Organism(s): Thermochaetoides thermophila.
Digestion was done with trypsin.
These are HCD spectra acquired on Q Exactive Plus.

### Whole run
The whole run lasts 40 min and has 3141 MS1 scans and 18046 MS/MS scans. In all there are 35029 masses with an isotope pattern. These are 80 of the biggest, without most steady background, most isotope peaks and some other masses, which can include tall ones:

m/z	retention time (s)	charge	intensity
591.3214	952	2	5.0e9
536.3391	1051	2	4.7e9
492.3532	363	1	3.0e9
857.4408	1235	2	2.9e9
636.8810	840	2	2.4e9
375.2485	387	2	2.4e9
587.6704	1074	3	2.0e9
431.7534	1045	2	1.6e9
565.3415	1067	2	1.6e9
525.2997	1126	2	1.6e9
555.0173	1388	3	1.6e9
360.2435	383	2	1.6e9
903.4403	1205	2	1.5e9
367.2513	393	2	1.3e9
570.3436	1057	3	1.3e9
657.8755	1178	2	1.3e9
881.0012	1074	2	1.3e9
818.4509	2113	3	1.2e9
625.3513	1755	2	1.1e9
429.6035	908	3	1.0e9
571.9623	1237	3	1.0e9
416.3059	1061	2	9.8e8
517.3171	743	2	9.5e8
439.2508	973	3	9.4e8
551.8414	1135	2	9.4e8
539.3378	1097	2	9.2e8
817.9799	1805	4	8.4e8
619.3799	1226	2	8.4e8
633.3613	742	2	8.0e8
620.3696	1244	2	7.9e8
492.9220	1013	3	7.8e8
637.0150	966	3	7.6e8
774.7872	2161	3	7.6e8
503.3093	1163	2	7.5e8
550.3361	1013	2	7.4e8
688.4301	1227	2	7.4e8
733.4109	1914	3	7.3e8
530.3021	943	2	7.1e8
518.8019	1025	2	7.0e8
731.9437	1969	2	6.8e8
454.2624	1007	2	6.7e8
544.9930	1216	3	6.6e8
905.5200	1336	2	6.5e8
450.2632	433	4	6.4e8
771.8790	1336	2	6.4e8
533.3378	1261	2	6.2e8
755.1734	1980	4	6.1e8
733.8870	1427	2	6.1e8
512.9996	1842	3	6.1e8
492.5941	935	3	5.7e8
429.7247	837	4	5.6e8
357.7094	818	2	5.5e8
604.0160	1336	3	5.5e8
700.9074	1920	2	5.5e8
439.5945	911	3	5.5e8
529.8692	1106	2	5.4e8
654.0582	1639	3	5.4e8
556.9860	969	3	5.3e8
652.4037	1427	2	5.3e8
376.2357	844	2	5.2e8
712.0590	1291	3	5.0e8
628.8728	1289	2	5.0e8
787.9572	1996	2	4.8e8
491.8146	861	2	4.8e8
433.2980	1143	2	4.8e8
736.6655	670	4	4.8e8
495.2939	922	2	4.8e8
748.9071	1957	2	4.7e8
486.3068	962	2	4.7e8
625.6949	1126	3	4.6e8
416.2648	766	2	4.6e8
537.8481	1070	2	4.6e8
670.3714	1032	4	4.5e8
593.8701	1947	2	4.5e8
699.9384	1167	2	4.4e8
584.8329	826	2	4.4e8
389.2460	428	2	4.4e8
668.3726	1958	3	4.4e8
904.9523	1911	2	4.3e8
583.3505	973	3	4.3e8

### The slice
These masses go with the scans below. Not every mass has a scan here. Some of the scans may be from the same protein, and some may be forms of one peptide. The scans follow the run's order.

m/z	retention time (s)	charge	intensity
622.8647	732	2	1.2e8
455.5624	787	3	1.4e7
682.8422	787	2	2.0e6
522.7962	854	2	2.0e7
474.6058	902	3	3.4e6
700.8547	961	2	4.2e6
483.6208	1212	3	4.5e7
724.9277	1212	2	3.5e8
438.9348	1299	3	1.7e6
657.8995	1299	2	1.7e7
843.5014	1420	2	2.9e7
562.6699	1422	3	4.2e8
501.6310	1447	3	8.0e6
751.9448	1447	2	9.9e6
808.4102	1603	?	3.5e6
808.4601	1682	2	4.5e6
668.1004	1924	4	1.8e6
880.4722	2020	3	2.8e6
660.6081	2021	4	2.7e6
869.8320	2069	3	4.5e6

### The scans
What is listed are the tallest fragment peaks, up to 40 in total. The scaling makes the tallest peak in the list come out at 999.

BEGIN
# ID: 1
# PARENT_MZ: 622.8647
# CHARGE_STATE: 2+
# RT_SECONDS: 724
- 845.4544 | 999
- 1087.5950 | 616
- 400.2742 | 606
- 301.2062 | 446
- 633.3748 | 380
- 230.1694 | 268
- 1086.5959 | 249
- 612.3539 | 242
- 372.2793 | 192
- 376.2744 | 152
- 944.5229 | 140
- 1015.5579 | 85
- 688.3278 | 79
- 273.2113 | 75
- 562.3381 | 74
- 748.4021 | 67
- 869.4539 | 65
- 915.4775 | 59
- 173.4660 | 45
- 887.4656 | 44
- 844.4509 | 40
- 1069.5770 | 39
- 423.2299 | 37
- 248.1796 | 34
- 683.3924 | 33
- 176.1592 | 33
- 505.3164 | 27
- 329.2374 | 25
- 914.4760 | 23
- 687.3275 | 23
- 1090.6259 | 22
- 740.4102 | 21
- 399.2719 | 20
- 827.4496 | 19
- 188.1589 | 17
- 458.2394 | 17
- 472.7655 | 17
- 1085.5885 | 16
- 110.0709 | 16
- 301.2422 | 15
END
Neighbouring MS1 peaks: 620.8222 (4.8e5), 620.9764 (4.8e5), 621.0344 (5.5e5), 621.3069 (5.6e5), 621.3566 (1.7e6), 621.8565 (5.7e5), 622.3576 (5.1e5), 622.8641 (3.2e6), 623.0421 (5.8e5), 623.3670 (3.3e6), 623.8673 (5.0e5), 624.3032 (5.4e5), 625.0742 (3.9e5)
Top candidate: [TMT6plex]-AVPDAGEK[TMT6plex] - 0.99
Source protein: Putative nitroreductase family protein (CTHT_0068060, G0SGZ0, Chaetomium thermophilum)
Peak assignments: 230.1694 is whole tag; 273.2113 is a1; 301.2062 is b1; 372.2793 is a2; 376.2744 is y1; 400.2742 is b2; 423.2299 is y6++; 472.7655 is y7++; 505.3164 is y2; 562.3381 is y3; 612.3539 is b4; 633.3748 is y4; 683.3924 is b5; 740.4102 is b6; 748.4021 is y5; 827.4496 is y6-H2O; 845.4544 is y6; 869.4539 is b7; 944.5229 is y7

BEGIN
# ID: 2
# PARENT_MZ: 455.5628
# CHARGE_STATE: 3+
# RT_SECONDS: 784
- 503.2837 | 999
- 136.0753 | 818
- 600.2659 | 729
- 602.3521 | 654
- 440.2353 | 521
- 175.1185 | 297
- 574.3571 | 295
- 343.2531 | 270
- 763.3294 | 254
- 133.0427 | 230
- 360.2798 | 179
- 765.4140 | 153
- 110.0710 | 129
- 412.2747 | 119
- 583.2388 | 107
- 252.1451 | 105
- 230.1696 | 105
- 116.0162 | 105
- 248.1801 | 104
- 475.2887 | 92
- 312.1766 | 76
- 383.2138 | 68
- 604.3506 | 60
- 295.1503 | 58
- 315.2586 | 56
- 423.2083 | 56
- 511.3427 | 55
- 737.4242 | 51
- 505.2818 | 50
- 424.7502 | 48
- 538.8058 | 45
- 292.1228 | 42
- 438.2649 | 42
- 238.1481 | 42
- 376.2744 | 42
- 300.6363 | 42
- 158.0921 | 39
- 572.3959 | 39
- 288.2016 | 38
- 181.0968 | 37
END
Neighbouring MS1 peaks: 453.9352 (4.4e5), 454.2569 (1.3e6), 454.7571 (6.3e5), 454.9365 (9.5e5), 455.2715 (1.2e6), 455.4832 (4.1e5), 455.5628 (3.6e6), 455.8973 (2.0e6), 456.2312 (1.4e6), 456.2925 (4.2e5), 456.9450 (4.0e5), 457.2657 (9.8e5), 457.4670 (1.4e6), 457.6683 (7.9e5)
Top candidate: [TMT6plex]-IC[Carbamidomethyl]VYC[Carbamidomethyl]GAHR - 0.99
Source protein: Lysine decarboxylase-like protein (CTHT_0028220, G0S7I1, Chaetomium thermophilum)
Peak assignments: 110.0710 is imm(H); 133.0427 is imm(C(cam)); 136.0753 is imm(Y); 158.0921 is y1-NH3; 175.1185 is y1; 230.1696 is whole tag; 292.1228 is y5-NH3++; 295.1503 is y2-NH3; 300.6363 is y5++; 312.1766 is y2; 315.2586 is a1; 343.2531 is b1; 383.2138 is y3; 423.2083 is y4-NH3; 440.2353 is y4; 475.2887 is a2; 503.2837 is b2; 574.3571 is a3; 583.2388 is y5-NH3; 600.2659 is y5; 602.3521 is b3; 737.4242 is a4; 763.3294 is y6; 765.4140 is b4

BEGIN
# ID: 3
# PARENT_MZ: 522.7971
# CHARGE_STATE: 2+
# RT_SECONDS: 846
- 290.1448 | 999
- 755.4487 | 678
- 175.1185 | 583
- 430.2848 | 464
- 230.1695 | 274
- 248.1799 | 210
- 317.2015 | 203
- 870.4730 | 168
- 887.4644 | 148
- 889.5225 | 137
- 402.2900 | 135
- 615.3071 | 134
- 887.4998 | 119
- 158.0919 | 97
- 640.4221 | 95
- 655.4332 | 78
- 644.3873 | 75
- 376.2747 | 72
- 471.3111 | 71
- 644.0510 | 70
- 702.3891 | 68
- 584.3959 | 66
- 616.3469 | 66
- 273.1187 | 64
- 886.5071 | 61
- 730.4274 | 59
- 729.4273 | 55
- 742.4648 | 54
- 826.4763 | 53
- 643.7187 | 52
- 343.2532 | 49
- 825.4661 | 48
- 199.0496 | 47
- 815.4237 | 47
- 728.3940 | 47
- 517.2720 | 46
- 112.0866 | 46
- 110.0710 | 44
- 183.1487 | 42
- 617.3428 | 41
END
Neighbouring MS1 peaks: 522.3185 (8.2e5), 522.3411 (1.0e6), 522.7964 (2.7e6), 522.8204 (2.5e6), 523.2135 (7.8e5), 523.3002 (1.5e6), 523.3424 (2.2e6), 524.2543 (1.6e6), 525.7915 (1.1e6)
Top candidate: [TMT6plex]-SIPIDDR - 0.95
Source protein: Homoaconitase, mitochondrial (CTHT_0069590, G0SHD0, Chaetomium thermophilum)
Peak assignments: 112.0866 is imm(R-NH3); 158.0919 is y1-NH3; 175.1185 is y1; 230.1695 is whole tag; 273.1187 is y2-NH3; 290.1448 is y2; 317.2015 is b1; 402.2900 is a2; 430.2848 is b2; 615.3071 is y5; 640.4221 is b4; 728.3940 is y6; 755.4487 is b5; 870.4730 is b6

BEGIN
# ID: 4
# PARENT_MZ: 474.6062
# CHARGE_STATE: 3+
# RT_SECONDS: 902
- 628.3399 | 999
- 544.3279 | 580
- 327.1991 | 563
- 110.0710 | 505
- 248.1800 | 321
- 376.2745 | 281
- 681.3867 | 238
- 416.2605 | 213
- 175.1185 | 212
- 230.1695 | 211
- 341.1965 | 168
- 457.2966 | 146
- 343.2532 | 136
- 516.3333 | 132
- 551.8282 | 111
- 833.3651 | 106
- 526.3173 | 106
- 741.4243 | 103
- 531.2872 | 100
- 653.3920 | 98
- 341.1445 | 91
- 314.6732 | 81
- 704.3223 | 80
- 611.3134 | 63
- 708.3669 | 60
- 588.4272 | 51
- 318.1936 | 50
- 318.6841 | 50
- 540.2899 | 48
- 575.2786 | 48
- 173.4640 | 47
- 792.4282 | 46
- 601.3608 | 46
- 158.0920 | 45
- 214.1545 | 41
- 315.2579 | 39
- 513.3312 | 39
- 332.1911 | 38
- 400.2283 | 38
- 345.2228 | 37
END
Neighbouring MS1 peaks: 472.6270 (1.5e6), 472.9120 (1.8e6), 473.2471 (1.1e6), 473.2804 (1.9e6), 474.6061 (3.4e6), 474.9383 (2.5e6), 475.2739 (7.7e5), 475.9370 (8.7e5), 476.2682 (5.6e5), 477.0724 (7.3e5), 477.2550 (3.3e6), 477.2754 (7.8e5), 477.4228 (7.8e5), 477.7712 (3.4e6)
Top candidate: [TMT6plex]-INSHLPDQIR - 0.99
Source protein: tRNA pseudouridine synthase 1 (CTHT_0021520, G0S3J9, Chaetomium thermophilum)
Peak assignments: 110.0710 is imm(H); 158.0920 is y1-NH3; 175.1185 is y1; 230.1695 is whole tag; 314.6732 is y5++; 315.2579 is a1; 332.1911 is b4-H2O++; 341.1445 is internal PDQ; 341.1965 is b4++; 343.2532 is b1; 416.2605 is y3; 457.2966 is b2; 516.3333 is a3; 526.3173 is b3-H2O; 531.2872 is y4; 544.3279 is b3; 611.3134 is y5-NH3; 628.3399 is y5; 653.3920 is a4; 681.3867 is b4; 741.4243 is y6

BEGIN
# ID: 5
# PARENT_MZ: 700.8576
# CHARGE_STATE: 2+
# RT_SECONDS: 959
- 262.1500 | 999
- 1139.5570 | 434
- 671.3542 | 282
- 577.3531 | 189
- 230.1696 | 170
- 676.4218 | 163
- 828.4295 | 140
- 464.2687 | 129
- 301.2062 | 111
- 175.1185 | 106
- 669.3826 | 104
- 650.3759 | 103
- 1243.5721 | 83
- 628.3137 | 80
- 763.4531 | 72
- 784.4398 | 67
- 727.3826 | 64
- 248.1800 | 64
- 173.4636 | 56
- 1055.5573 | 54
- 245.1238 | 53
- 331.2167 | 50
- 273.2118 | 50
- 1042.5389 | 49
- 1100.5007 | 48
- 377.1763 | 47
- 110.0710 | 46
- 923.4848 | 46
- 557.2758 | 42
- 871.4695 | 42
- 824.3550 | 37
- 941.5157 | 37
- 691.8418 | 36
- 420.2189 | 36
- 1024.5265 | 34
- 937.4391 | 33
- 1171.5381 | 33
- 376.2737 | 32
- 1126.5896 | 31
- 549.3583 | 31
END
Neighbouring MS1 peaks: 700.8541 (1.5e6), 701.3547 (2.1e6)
Top candidate: [TMT6plex]-AYLVSC[Carbamidomethyl]TN[Deamidated]SR - 0.99
Source protein: Homoaconitase, mitochondrial (CTHT_0069590, G0SHD0, Chaetomium thermophilum)
Peak assignments: 175.1185 is y1; 230.1696 is whole tag; 245.1238 is y2-NH3; 262.1500 is y2; 273.2118 is a1; 301.2062 is b1; 377.1763 is y3; 464.2687 is b2; 549.3583 is a3; 577.3531 is b3; 676.4218 is b4; 691.8418 is prec-H2O++; 763.4531 is b5; 824.3550 is y7; 923.4848 is b6; 937.4391 is y8; 1024.5265 is b7; 1100.5007 is y9; 1139.5570 is b8

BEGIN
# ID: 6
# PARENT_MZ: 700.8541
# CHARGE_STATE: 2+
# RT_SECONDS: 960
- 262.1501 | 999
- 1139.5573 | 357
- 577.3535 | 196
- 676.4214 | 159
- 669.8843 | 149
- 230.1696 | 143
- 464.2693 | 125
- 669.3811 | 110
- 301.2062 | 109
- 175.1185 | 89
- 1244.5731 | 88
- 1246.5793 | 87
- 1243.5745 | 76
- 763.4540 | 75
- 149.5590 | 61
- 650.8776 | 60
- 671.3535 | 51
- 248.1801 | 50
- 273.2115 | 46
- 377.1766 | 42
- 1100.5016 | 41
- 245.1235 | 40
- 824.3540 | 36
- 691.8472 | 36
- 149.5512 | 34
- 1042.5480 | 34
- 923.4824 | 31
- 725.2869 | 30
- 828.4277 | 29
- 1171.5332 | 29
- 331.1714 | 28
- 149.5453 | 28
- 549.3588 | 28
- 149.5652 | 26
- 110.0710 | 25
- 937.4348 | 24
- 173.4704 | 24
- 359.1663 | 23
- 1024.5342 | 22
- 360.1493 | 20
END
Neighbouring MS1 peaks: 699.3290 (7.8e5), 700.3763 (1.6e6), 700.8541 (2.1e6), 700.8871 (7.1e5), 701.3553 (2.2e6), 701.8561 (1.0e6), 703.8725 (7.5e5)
Same precursor as scan 5 and at about the same time. Shared peaks include that scan's b7, b8, y1, y2, y3, y7, y8 and y9.
Top candidate: [TMT6plex]-AYLVSC[Carbamidomethyl]TN[Deamidated]SR - 0.99
Source protein: Homoaconitase, mitochondrial (CTHT_0069590, G0SHD0, Chaetomium thermophilum)
Peak assignments: 175.1185 is y1; 230.1696 is whole tag; 245.1235 is y2-NH3; 262.1501 is y2; 273.2115 is a1; 301.2062 is b1; 359.1663 is y3-H2O; 360.1493 is y3-NH3; 377.1766 is y3; 464.2693 is b2; 549.3588 is a3; 577.3535 is b3; 676.4214 is b4; 691.8472 is prec-H2O++; 725.2869 is y6; 763.4540 is b5; 824.3540 is y7; 923.4824 is b6; 937.4348 is y8; 1024.5342 is b7; 1100.5016 is y9; 1139.5573 is b8

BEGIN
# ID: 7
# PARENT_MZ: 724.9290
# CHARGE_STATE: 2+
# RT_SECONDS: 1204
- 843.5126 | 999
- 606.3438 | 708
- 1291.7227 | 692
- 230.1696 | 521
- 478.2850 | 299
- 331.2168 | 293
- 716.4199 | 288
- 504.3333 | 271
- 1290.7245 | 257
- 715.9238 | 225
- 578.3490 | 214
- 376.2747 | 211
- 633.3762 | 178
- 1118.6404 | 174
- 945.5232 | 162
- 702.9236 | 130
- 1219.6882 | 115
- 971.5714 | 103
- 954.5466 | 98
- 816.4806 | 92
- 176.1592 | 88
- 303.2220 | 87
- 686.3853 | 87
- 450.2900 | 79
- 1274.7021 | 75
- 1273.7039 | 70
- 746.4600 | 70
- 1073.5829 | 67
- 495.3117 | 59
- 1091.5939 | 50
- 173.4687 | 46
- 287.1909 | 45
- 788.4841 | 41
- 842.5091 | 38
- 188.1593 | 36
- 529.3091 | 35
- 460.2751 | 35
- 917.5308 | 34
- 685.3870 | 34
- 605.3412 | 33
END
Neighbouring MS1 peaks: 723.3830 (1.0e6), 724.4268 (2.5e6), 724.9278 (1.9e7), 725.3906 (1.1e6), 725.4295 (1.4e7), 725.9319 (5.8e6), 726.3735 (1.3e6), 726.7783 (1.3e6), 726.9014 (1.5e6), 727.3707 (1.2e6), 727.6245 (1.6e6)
Top candidate: [TMT6plex]-TFQPLEQK[TMT6plex] - 0.99
Source protein: Putative nitroreductase family protein (CTHT_0068060, G0SGZ0, Chaetomium thermophilum)
Peak assignments: 230.1696 is whole tag; 303.2220 is a1; 331.2168 is b1; 376.2747 is y1; 450.2900 is a2; 460.2751 is b2-H2O; 478.2850 is b2; 504.3333 is y2; 578.3490 is a3; 606.3438 is b3; 633.3762 is y3; 685.3870 is b4-H2O; 715.9238 is prec-H2O++; 716.4199 is prec-NH3++; 746.4600 is y4; 788.4841 is a5; 816.4806 is b5; 843.5126 is y5; 917.5308 is a6; 945.5232 is b6; 954.5466 is y6-NH3; 971.5714 is y6; 1073.5829 is b7; 1118.6404 is y7

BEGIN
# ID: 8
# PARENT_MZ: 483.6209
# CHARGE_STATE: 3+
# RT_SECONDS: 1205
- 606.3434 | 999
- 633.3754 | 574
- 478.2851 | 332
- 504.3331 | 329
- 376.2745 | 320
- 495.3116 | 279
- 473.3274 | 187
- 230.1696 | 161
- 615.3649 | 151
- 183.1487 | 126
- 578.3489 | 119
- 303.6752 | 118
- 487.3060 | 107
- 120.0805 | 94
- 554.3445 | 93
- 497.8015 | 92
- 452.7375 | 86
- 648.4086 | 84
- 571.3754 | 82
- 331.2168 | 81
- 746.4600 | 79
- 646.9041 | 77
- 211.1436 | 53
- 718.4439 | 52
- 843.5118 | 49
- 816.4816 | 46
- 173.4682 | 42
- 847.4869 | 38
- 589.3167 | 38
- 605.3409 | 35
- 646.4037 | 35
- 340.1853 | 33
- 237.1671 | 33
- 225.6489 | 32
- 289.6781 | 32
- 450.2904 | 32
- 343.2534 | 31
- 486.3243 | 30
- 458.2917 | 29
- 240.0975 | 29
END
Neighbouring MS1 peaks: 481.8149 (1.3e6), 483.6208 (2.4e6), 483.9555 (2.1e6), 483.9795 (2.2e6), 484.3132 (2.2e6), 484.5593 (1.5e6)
Same neutral mass as scan 7, at another charge and at about the same time. Recurring here: scan 7's b2, b3, b5, y1, y2, y3, y4 and y5.
Top candidate: [TMT6plex]-TFQPLEQK[TMT6plex] - 0.99
Source protein: Putative nitroreductase family protein (CTHT_0068060, G0SGZ0, Chaetomium thermophilum)
Peak assignments: 120.0805 is imm(F); 183.1487 is internal PL-CO; 211.1436 is internal PL; 230.1696 is whole tag; 331.2168 is b1; 340.1853 is internal PLE; 376.2745 is y1; 450.2904 is a2; 478.2851 is b2; 486.3243 is y2-H2O; 487.3060 is y2-NH3; 504.3331 is y2; 578.3489 is a3; 589.3167 is b3-NH3; 606.3434 is b3; 615.3649 is y3-H2O; 633.3754 is y3; 746.4600 is y4; 816.4816 is b5; 843.5118 is y5

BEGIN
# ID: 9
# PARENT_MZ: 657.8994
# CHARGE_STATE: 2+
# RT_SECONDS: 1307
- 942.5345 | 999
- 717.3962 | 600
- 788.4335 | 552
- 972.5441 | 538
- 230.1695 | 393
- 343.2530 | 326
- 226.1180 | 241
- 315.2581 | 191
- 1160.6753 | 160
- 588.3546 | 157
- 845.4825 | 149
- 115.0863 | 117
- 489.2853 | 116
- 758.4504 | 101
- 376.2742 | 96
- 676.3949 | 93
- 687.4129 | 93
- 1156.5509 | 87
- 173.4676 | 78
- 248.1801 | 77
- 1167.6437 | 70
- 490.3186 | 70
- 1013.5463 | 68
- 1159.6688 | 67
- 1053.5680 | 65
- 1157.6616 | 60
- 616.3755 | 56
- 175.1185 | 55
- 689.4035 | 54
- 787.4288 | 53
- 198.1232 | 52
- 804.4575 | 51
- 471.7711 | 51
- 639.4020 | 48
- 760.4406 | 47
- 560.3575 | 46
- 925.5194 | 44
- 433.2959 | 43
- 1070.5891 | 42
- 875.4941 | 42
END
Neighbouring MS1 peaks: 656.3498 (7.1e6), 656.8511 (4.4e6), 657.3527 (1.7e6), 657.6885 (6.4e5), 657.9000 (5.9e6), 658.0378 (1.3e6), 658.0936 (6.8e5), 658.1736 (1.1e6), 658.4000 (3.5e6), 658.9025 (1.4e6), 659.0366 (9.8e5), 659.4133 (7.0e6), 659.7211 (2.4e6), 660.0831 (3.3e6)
Top candidate: [TMT6plex]-LPAQWNK[TMT6plex] - 0.99
Source protein: Uncharacterized protein (CTHT_0036840, G0S7M3, Chaetomium thermophilum)
Peak assignments: 230.1695 is whole tag; 315.2581 is a1; 343.2530 is b1; 376.2742 is y1; 490.3186 is y2; 639.4020 is b4; 676.3949 is y3; 787.4288 is y4-NH3; 804.4575 is y4; 875.4941 is y5; 972.5441 is y6

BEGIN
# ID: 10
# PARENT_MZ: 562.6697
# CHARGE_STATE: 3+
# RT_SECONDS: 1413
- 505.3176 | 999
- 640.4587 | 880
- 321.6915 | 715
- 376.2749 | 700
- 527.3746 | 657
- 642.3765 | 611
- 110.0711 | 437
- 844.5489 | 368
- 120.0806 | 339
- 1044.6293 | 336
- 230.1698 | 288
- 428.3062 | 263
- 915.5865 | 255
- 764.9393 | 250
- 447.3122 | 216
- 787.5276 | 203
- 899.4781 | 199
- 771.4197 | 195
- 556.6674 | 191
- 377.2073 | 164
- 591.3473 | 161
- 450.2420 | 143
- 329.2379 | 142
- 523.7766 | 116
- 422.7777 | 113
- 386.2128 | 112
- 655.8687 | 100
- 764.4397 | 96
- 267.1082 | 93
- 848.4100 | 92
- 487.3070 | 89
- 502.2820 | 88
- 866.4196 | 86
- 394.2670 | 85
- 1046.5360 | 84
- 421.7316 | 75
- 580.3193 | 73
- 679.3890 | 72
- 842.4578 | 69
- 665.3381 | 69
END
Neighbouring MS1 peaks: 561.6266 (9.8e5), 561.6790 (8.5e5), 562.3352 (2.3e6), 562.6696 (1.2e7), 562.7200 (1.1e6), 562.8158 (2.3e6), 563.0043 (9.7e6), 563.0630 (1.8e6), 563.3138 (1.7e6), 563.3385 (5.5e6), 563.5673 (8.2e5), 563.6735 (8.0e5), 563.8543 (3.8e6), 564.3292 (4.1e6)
Top candidate: [TMT6plex]-VVVLFGAEHEK[TMT6plex] - 0.99
Source protein: Putative nitroreductase family protein (CTHT_0068060, G0SGZ0, Chaetomium thermophilum)
Peak assignments: 110.0711 is imm(H); 120.0806 is imm(F); 230.1698 is whole tag; 267.1082 is internal EH; 321.6915 is y3++; 329.2379 is b1; 376.2749 is y1; 377.2073 is y4-H2O++; 386.2128 is y4++; 421.7316 is y5++; 428.3062 is b2; 450.2420 is y6++; 487.3070 is y2-H2O; 505.3176 is y2; 523.7766 is y7++; 527.3746 is b3; 556.6674 is prec-H2O+++; 580.3193 is y8++; 591.3473 is b9++; 640.4587 is b4; 642.3765 is y3; 655.8687 is b10++; 679.3890 is y10++; 771.4197 is y4; 787.5276 is b5; 842.4578 is y5; 844.5489 is b6; 899.4781 is y6; 915.5865 is b7; 1044.6293 is b8; 1046.5360 is y7

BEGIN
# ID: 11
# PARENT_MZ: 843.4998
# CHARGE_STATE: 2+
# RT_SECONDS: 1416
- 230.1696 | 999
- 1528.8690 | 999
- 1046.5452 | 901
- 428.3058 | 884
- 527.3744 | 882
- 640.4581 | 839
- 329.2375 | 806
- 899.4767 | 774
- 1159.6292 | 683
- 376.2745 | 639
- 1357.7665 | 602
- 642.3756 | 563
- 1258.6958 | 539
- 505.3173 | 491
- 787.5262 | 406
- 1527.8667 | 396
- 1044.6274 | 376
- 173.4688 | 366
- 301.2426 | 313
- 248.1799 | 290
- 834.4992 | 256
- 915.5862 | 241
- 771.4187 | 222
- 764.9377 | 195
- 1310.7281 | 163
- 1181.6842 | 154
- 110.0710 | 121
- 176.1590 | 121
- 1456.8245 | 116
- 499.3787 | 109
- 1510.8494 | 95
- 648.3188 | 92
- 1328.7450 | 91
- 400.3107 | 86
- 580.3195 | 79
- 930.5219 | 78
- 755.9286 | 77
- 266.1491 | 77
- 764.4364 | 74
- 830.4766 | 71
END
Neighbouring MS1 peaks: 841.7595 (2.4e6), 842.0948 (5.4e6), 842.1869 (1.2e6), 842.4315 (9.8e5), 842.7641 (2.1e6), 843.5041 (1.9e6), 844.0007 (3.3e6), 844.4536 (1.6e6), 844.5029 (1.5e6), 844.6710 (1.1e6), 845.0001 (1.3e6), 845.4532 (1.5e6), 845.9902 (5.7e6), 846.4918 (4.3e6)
The same neutral mass as scan 10, in a different charge state and at about the same time. Shared peaks include that scan's b8, y1, y2, y3, y4, y6, y7 and y8++.
Top candidate: [TMT6plex]-VVVLFGAEHEK[TMT6plex] - 0.99
Source protein: Putative nitroreductase family protein (CTHT_0068060, G0SGZ0, Chaetomium thermophilum)
Peak assignments: 110.0710 is imm(H); 230.1696 is whole tag; 301.2426 is a1; 329.2375 is b1; 376.2745 is y1; 400.3107 is a2; 428.3058 is b2; 499.3787 is a3; 505.3173 is y2; 527.3744 is b3; 580.3195 is y8++; 640.4581 is b4; 642.3756 is y3; 771.4187 is y4; 787.5262 is b5; 834.4992 is prec-H2O++; 899.4767 is y6; 915.5862 is b7; 1044.6274 is b8; 1046.5452 is y7; 1159.6292 is y8; 1181.6842 is b9; 1258.6958 is y9; 1310.7281 is b10; 1357.7665 is y10

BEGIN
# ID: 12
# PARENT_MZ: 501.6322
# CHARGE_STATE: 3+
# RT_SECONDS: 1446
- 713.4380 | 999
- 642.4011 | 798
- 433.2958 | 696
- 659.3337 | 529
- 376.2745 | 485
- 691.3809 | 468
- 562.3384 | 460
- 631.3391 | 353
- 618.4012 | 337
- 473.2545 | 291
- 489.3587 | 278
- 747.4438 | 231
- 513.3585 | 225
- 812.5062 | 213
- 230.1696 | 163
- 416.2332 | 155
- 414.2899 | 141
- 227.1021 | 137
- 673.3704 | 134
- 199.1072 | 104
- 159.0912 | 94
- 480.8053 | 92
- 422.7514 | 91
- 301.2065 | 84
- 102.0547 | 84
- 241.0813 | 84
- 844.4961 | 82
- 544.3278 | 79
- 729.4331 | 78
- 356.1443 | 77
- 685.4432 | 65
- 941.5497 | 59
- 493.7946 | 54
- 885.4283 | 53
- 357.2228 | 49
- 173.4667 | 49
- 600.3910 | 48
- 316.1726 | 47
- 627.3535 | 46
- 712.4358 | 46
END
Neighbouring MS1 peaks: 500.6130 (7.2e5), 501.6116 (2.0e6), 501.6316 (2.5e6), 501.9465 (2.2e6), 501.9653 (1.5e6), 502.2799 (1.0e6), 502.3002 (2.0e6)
Top candidate: [TMT6plex]-ALVEAVEEGK[TMT6plex] - 0.99
Source protein: Aldo-keto reductase-like protein (CTHT_0071880, G0SFR8, Chaetomium thermophilum)
Peak assignments: 102.0547 is imm(E); 230.1696 is whole tag; 301.2065 is b1; 376.2745 is y1; 414.2899 is b2; 433.2958 is y2; 513.3585 is b3; 544.3278 is y3-H2O; 562.3384 is y3; 642.4011 is b4; 673.3704 is y4-H2O; 685.4432 is a5; 691.3809 is y4; 713.4380 is b5; 812.5062 is b6; 941.5497 is b7

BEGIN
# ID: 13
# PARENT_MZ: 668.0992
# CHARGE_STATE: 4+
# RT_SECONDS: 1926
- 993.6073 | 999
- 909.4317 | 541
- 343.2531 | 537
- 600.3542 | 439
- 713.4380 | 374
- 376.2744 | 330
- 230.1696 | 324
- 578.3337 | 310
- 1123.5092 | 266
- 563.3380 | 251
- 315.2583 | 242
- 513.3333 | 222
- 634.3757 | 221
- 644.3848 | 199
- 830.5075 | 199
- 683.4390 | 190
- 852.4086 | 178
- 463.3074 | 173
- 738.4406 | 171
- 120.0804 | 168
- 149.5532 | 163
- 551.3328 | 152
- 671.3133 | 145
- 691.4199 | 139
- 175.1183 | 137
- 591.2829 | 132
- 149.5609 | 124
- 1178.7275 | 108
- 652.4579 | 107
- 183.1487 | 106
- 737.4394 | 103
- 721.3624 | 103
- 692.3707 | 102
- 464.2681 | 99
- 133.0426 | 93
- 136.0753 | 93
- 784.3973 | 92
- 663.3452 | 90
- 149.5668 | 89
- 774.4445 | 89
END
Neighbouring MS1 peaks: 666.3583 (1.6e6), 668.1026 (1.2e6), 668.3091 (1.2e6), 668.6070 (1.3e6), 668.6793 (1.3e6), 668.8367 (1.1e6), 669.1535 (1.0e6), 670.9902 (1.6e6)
Top candidate: [TMT6plex]-IQEIIGEAVQHVPSSFNSQSNR - 0.90
Source protein: Putative nitroreductase family protein (CTHT_0068060, G0SGZ0, Chaetomium thermophilum)
Peak assignments: 120.0804 is imm(F); 175.1183 is y1; 230.1696 is whole tag; 315.2583 is a1; 343.2531 is b1; 591.2829 is y5; 600.3542 is b3; 671.3133 is y12-H2O++; 713.4380 is b4; 1123.5092 is y10

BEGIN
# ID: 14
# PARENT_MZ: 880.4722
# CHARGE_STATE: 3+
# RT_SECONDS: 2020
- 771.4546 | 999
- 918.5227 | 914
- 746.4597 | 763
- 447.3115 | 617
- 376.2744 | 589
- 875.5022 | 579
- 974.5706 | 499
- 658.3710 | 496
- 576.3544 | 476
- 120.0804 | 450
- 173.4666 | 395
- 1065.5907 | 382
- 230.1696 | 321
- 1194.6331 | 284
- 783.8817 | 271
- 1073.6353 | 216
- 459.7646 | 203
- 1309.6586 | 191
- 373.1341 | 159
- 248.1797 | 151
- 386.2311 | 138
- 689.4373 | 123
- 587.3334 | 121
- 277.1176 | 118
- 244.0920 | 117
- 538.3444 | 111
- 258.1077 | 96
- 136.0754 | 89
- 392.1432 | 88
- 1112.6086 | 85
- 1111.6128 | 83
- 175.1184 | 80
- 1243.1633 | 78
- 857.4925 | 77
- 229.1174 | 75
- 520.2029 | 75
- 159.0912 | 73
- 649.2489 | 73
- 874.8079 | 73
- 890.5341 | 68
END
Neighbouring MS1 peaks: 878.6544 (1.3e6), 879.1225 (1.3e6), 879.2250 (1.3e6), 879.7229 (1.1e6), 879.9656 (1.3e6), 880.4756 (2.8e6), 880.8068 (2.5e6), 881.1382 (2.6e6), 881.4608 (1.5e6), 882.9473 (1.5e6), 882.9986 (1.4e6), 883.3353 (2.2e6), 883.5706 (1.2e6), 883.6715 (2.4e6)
Top candidate: [TMT6plex]-GAAGTALFFEDQEVVEGLQ[Deamidated]AK[TMT6plex] - 0.99
Source protein: Putative nitroreductase family protein (CTHT_0068060, G0SGZ0, Chaetomium thermophilum)
Peak assignments: 120.0804 is imm(F); 229.1174 is internal EV; 230.1696 is whole tag; 244.0920 is internal DQ; 258.1077 is internal QE; 277.1176 is internal FE; 373.1341 is internal EDQ; 376.2744 is y1; 392.1432 is internal FED; 447.3115 is y2; 520.2029 is internal FEDQ; 576.3544 is y3; 587.3334 is b5; 658.3710 is b6; 689.4373 is y4; 746.4597 is y5; 771.4546 is b7; 857.4925 is y6-H2O; 875.5022 is y6; 890.5341 is a8; 918.5227 is b8; 974.5706 is y7; 1065.5907 is b9; 1073.6353 is y8; 1194.6331 is b10; 1309.6586 is b11

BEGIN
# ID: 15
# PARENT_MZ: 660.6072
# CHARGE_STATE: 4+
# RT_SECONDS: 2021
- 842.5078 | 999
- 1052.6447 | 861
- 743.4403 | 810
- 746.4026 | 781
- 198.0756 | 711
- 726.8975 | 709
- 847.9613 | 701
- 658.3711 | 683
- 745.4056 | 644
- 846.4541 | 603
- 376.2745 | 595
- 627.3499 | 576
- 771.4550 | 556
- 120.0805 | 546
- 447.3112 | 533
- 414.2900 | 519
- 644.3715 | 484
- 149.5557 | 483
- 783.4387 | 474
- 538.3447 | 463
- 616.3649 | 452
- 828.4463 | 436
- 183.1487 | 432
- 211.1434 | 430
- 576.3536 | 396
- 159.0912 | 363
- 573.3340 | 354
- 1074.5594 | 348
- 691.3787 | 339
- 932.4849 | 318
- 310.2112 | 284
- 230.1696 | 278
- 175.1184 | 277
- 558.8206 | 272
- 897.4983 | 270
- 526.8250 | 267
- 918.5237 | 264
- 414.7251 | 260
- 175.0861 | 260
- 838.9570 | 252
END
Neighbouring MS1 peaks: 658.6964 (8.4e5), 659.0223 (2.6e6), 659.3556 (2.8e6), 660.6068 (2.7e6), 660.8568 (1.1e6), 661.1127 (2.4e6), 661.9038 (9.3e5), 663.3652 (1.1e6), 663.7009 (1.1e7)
Top candidate: [TMT6plex]-GAAGTALFFEDQEVVEGLQAK[TMT6plex] at M+1 - 0.60; else [TMT6plex]-GAAGTALFFEDQEVVEGLQ[Deamidated]AK[TMT6plex] - 0.25
Deamidation and a 13C precursor both add about 1 Da.
Source protein: Putative nitroreductase family protein (CTHT_0068060, G0SGZ0, Chaetomium thermophilum)
Peak assignments for the leading candidate: 120.0805 is imm(F); 230.1696 is whole tag; 376.2745 is y1; 447.3112 is y2; 658.3711 is b6; 771.4550 is b7; 918.5237 is b8

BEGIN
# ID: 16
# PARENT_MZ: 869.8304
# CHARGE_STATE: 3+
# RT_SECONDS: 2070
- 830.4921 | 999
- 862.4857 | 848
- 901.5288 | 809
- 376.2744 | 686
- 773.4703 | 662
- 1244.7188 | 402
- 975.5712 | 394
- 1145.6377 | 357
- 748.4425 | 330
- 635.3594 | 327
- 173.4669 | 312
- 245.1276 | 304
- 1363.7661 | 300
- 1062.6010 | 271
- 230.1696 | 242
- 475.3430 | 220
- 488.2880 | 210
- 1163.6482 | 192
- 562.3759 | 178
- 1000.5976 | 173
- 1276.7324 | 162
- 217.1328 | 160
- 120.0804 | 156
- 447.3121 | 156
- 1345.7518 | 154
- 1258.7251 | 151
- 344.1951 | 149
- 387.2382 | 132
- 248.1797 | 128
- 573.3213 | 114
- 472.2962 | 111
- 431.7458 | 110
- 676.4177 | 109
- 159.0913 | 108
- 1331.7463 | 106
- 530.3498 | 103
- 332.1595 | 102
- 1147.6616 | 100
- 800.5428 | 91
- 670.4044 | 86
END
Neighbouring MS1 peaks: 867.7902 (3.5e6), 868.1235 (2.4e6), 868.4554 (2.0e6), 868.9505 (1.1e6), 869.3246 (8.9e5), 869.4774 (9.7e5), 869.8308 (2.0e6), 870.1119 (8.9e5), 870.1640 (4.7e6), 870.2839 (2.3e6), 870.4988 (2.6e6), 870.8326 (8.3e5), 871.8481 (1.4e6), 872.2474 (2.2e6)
Top candidate: [TMT6plex]-ELYLNLSTLSPFVAGPNSVK[TMT6plex] - 0.99
Source protein: Homoaconitase, mitochondrial (CTHT_0069590, G0SHD0, Chaetomium thermophilum)
Peak assignments: 120.0804 is imm(F); 217.1328 is internal PF-CO; 230.1696 is whole tag; 245.1276 is internal PF; 332.1595 is internal SPF; 344.1951 is internal PFV; 376.2744 is y1; 387.2382 is y5++; 472.2962 is b2; 475.3430 is y2; 562.3759 is y3; 635.3594 is b3; 676.4177 is y4; 748.4425 is b4; 773.4703 is y5; 830.4921 is y6; 862.4857 is b5; 901.5288 is y7; 975.5712 is b6; 1000.5976 is y8; 1062.6010 is b7; 1145.6377 is b8-H2O; 1147.6616 is y9; 1163.6482 is b8; 1244.7188 is y10; 1258.7251 is b9-H2O; 1276.7324 is b9; 1331.7463 is y11; 1345.7518 is b10-H2O; 1363.7661 is b10

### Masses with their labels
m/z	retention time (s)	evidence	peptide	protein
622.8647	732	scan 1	[TMT6plex]-AVPDAGEK[TMT6plex]	Putative nitroreductase family protein (G0SGZ0)
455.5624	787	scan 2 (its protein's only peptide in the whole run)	[TMT6plex]-IC[Carbamidomethyl]VYC[Carbamidomethyl]GAHR	Lysine decarboxylase-like protein (G0S7I1) (rests on one peptide)
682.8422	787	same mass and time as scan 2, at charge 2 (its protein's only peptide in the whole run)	[TMT6plex]-IC[Carbamidomethyl]VYC[Carbamidomethyl]GAHR	Lysine decarboxylase-like protein (G0S7I1) (rests on one peptide)
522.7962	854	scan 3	[TMT6plex]-SIPIDDR	Homoaconitase, mitochondrial (G0SHD0)
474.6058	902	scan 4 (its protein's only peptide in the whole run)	[TMT6plex]-INSHLPDQIR	tRNA pseudouridine synthase 1 (G0S3J9) (rests on one peptide)
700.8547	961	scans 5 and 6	[TMT6plex]-AYLVSC[Carbamidomethyl]TN[Deamidated]SR	Homoaconitase, mitochondrial (G0SHD0)
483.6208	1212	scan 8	[TMT6plex]-TFQPLEQK[TMT6plex]	Putative nitroreductase family protein (G0SGZ0)
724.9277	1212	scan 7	[TMT6plex]-TFQPLEQK[TMT6plex]	Putative nitroreductase family protein (G0SGZ0)
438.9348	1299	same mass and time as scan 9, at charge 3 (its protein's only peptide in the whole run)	[TMT6plex]-LPAQWNK[TMT6plex]	Uncharacterized protein (G0S7M3) (rests on one peptide)
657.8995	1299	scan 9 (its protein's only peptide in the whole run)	[TMT6plex]-LPAQWNK[TMT6plex]	Uncharacterized protein (G0S7M3) (rests on one peptide)
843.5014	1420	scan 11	[TMT6plex]-VVVLFGAEHEK[TMT6plex]	Putative nitroreductase family protein (G0SGZ0)
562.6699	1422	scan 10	[TMT6plex]-VVVLFGAEHEK[TMT6plex]	Putative nitroreductase family protein (G0SGZ0)
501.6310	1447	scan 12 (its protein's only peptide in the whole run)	[TMT6plex]-ALVEAVEEGK[TMT6plex]	Aldo-keto reductase-like protein (G0SFR8) (rests on one peptide)
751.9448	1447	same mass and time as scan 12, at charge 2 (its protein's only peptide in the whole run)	[TMT6plex]-ALVEAVEEGK[TMT6plex]	Aldo-keto reductase-like protein (G0SFR8) (rests on one peptide)
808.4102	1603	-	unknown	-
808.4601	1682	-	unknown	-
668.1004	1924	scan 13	[TMT6plex]-IQEIIGEAVQHVPSSFNSQSNR	Putative nitroreductase family protein (G0SGZ0)
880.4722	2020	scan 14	[TMT6plex]-GAAGTALFFEDQEVVEGLQ[Deamidated]AK[TMT6plex]	Putative nitroreductase family protein (G0SGZ0)
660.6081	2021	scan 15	[TMT6plex]-GAAGTALFFEDQEVVEGLQAK[TMT6plex] at M+1 (uncertain)	Putative nitroreductase family protein (G0SGZ0)
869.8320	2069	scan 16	[TMT6plex]-ELYLNLSTLSPFVAGPNSVK[TMT6plex]	Homoaconitase, mitochondrial (G0SHD0)

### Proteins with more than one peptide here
- Scans 1, 7, 8, 10, 11, 13, 14 and 15: 5 peptides of Putative nitroreductase family protein (CTHT_0068060, G0SGZ0, Chaetomium thermophilum). These scans cover residues 34-66, 96-116 and 185-200 of its 206 residues.
- Scans 3, 5, 6 and 16: 3 peptides of Homoaconitase, mitochondrial (CTHT_0069590, G0SHD0, Chaetomium thermophilum). These scans cover residues 286-292, 363-382 and 400-409 of its 791 residues.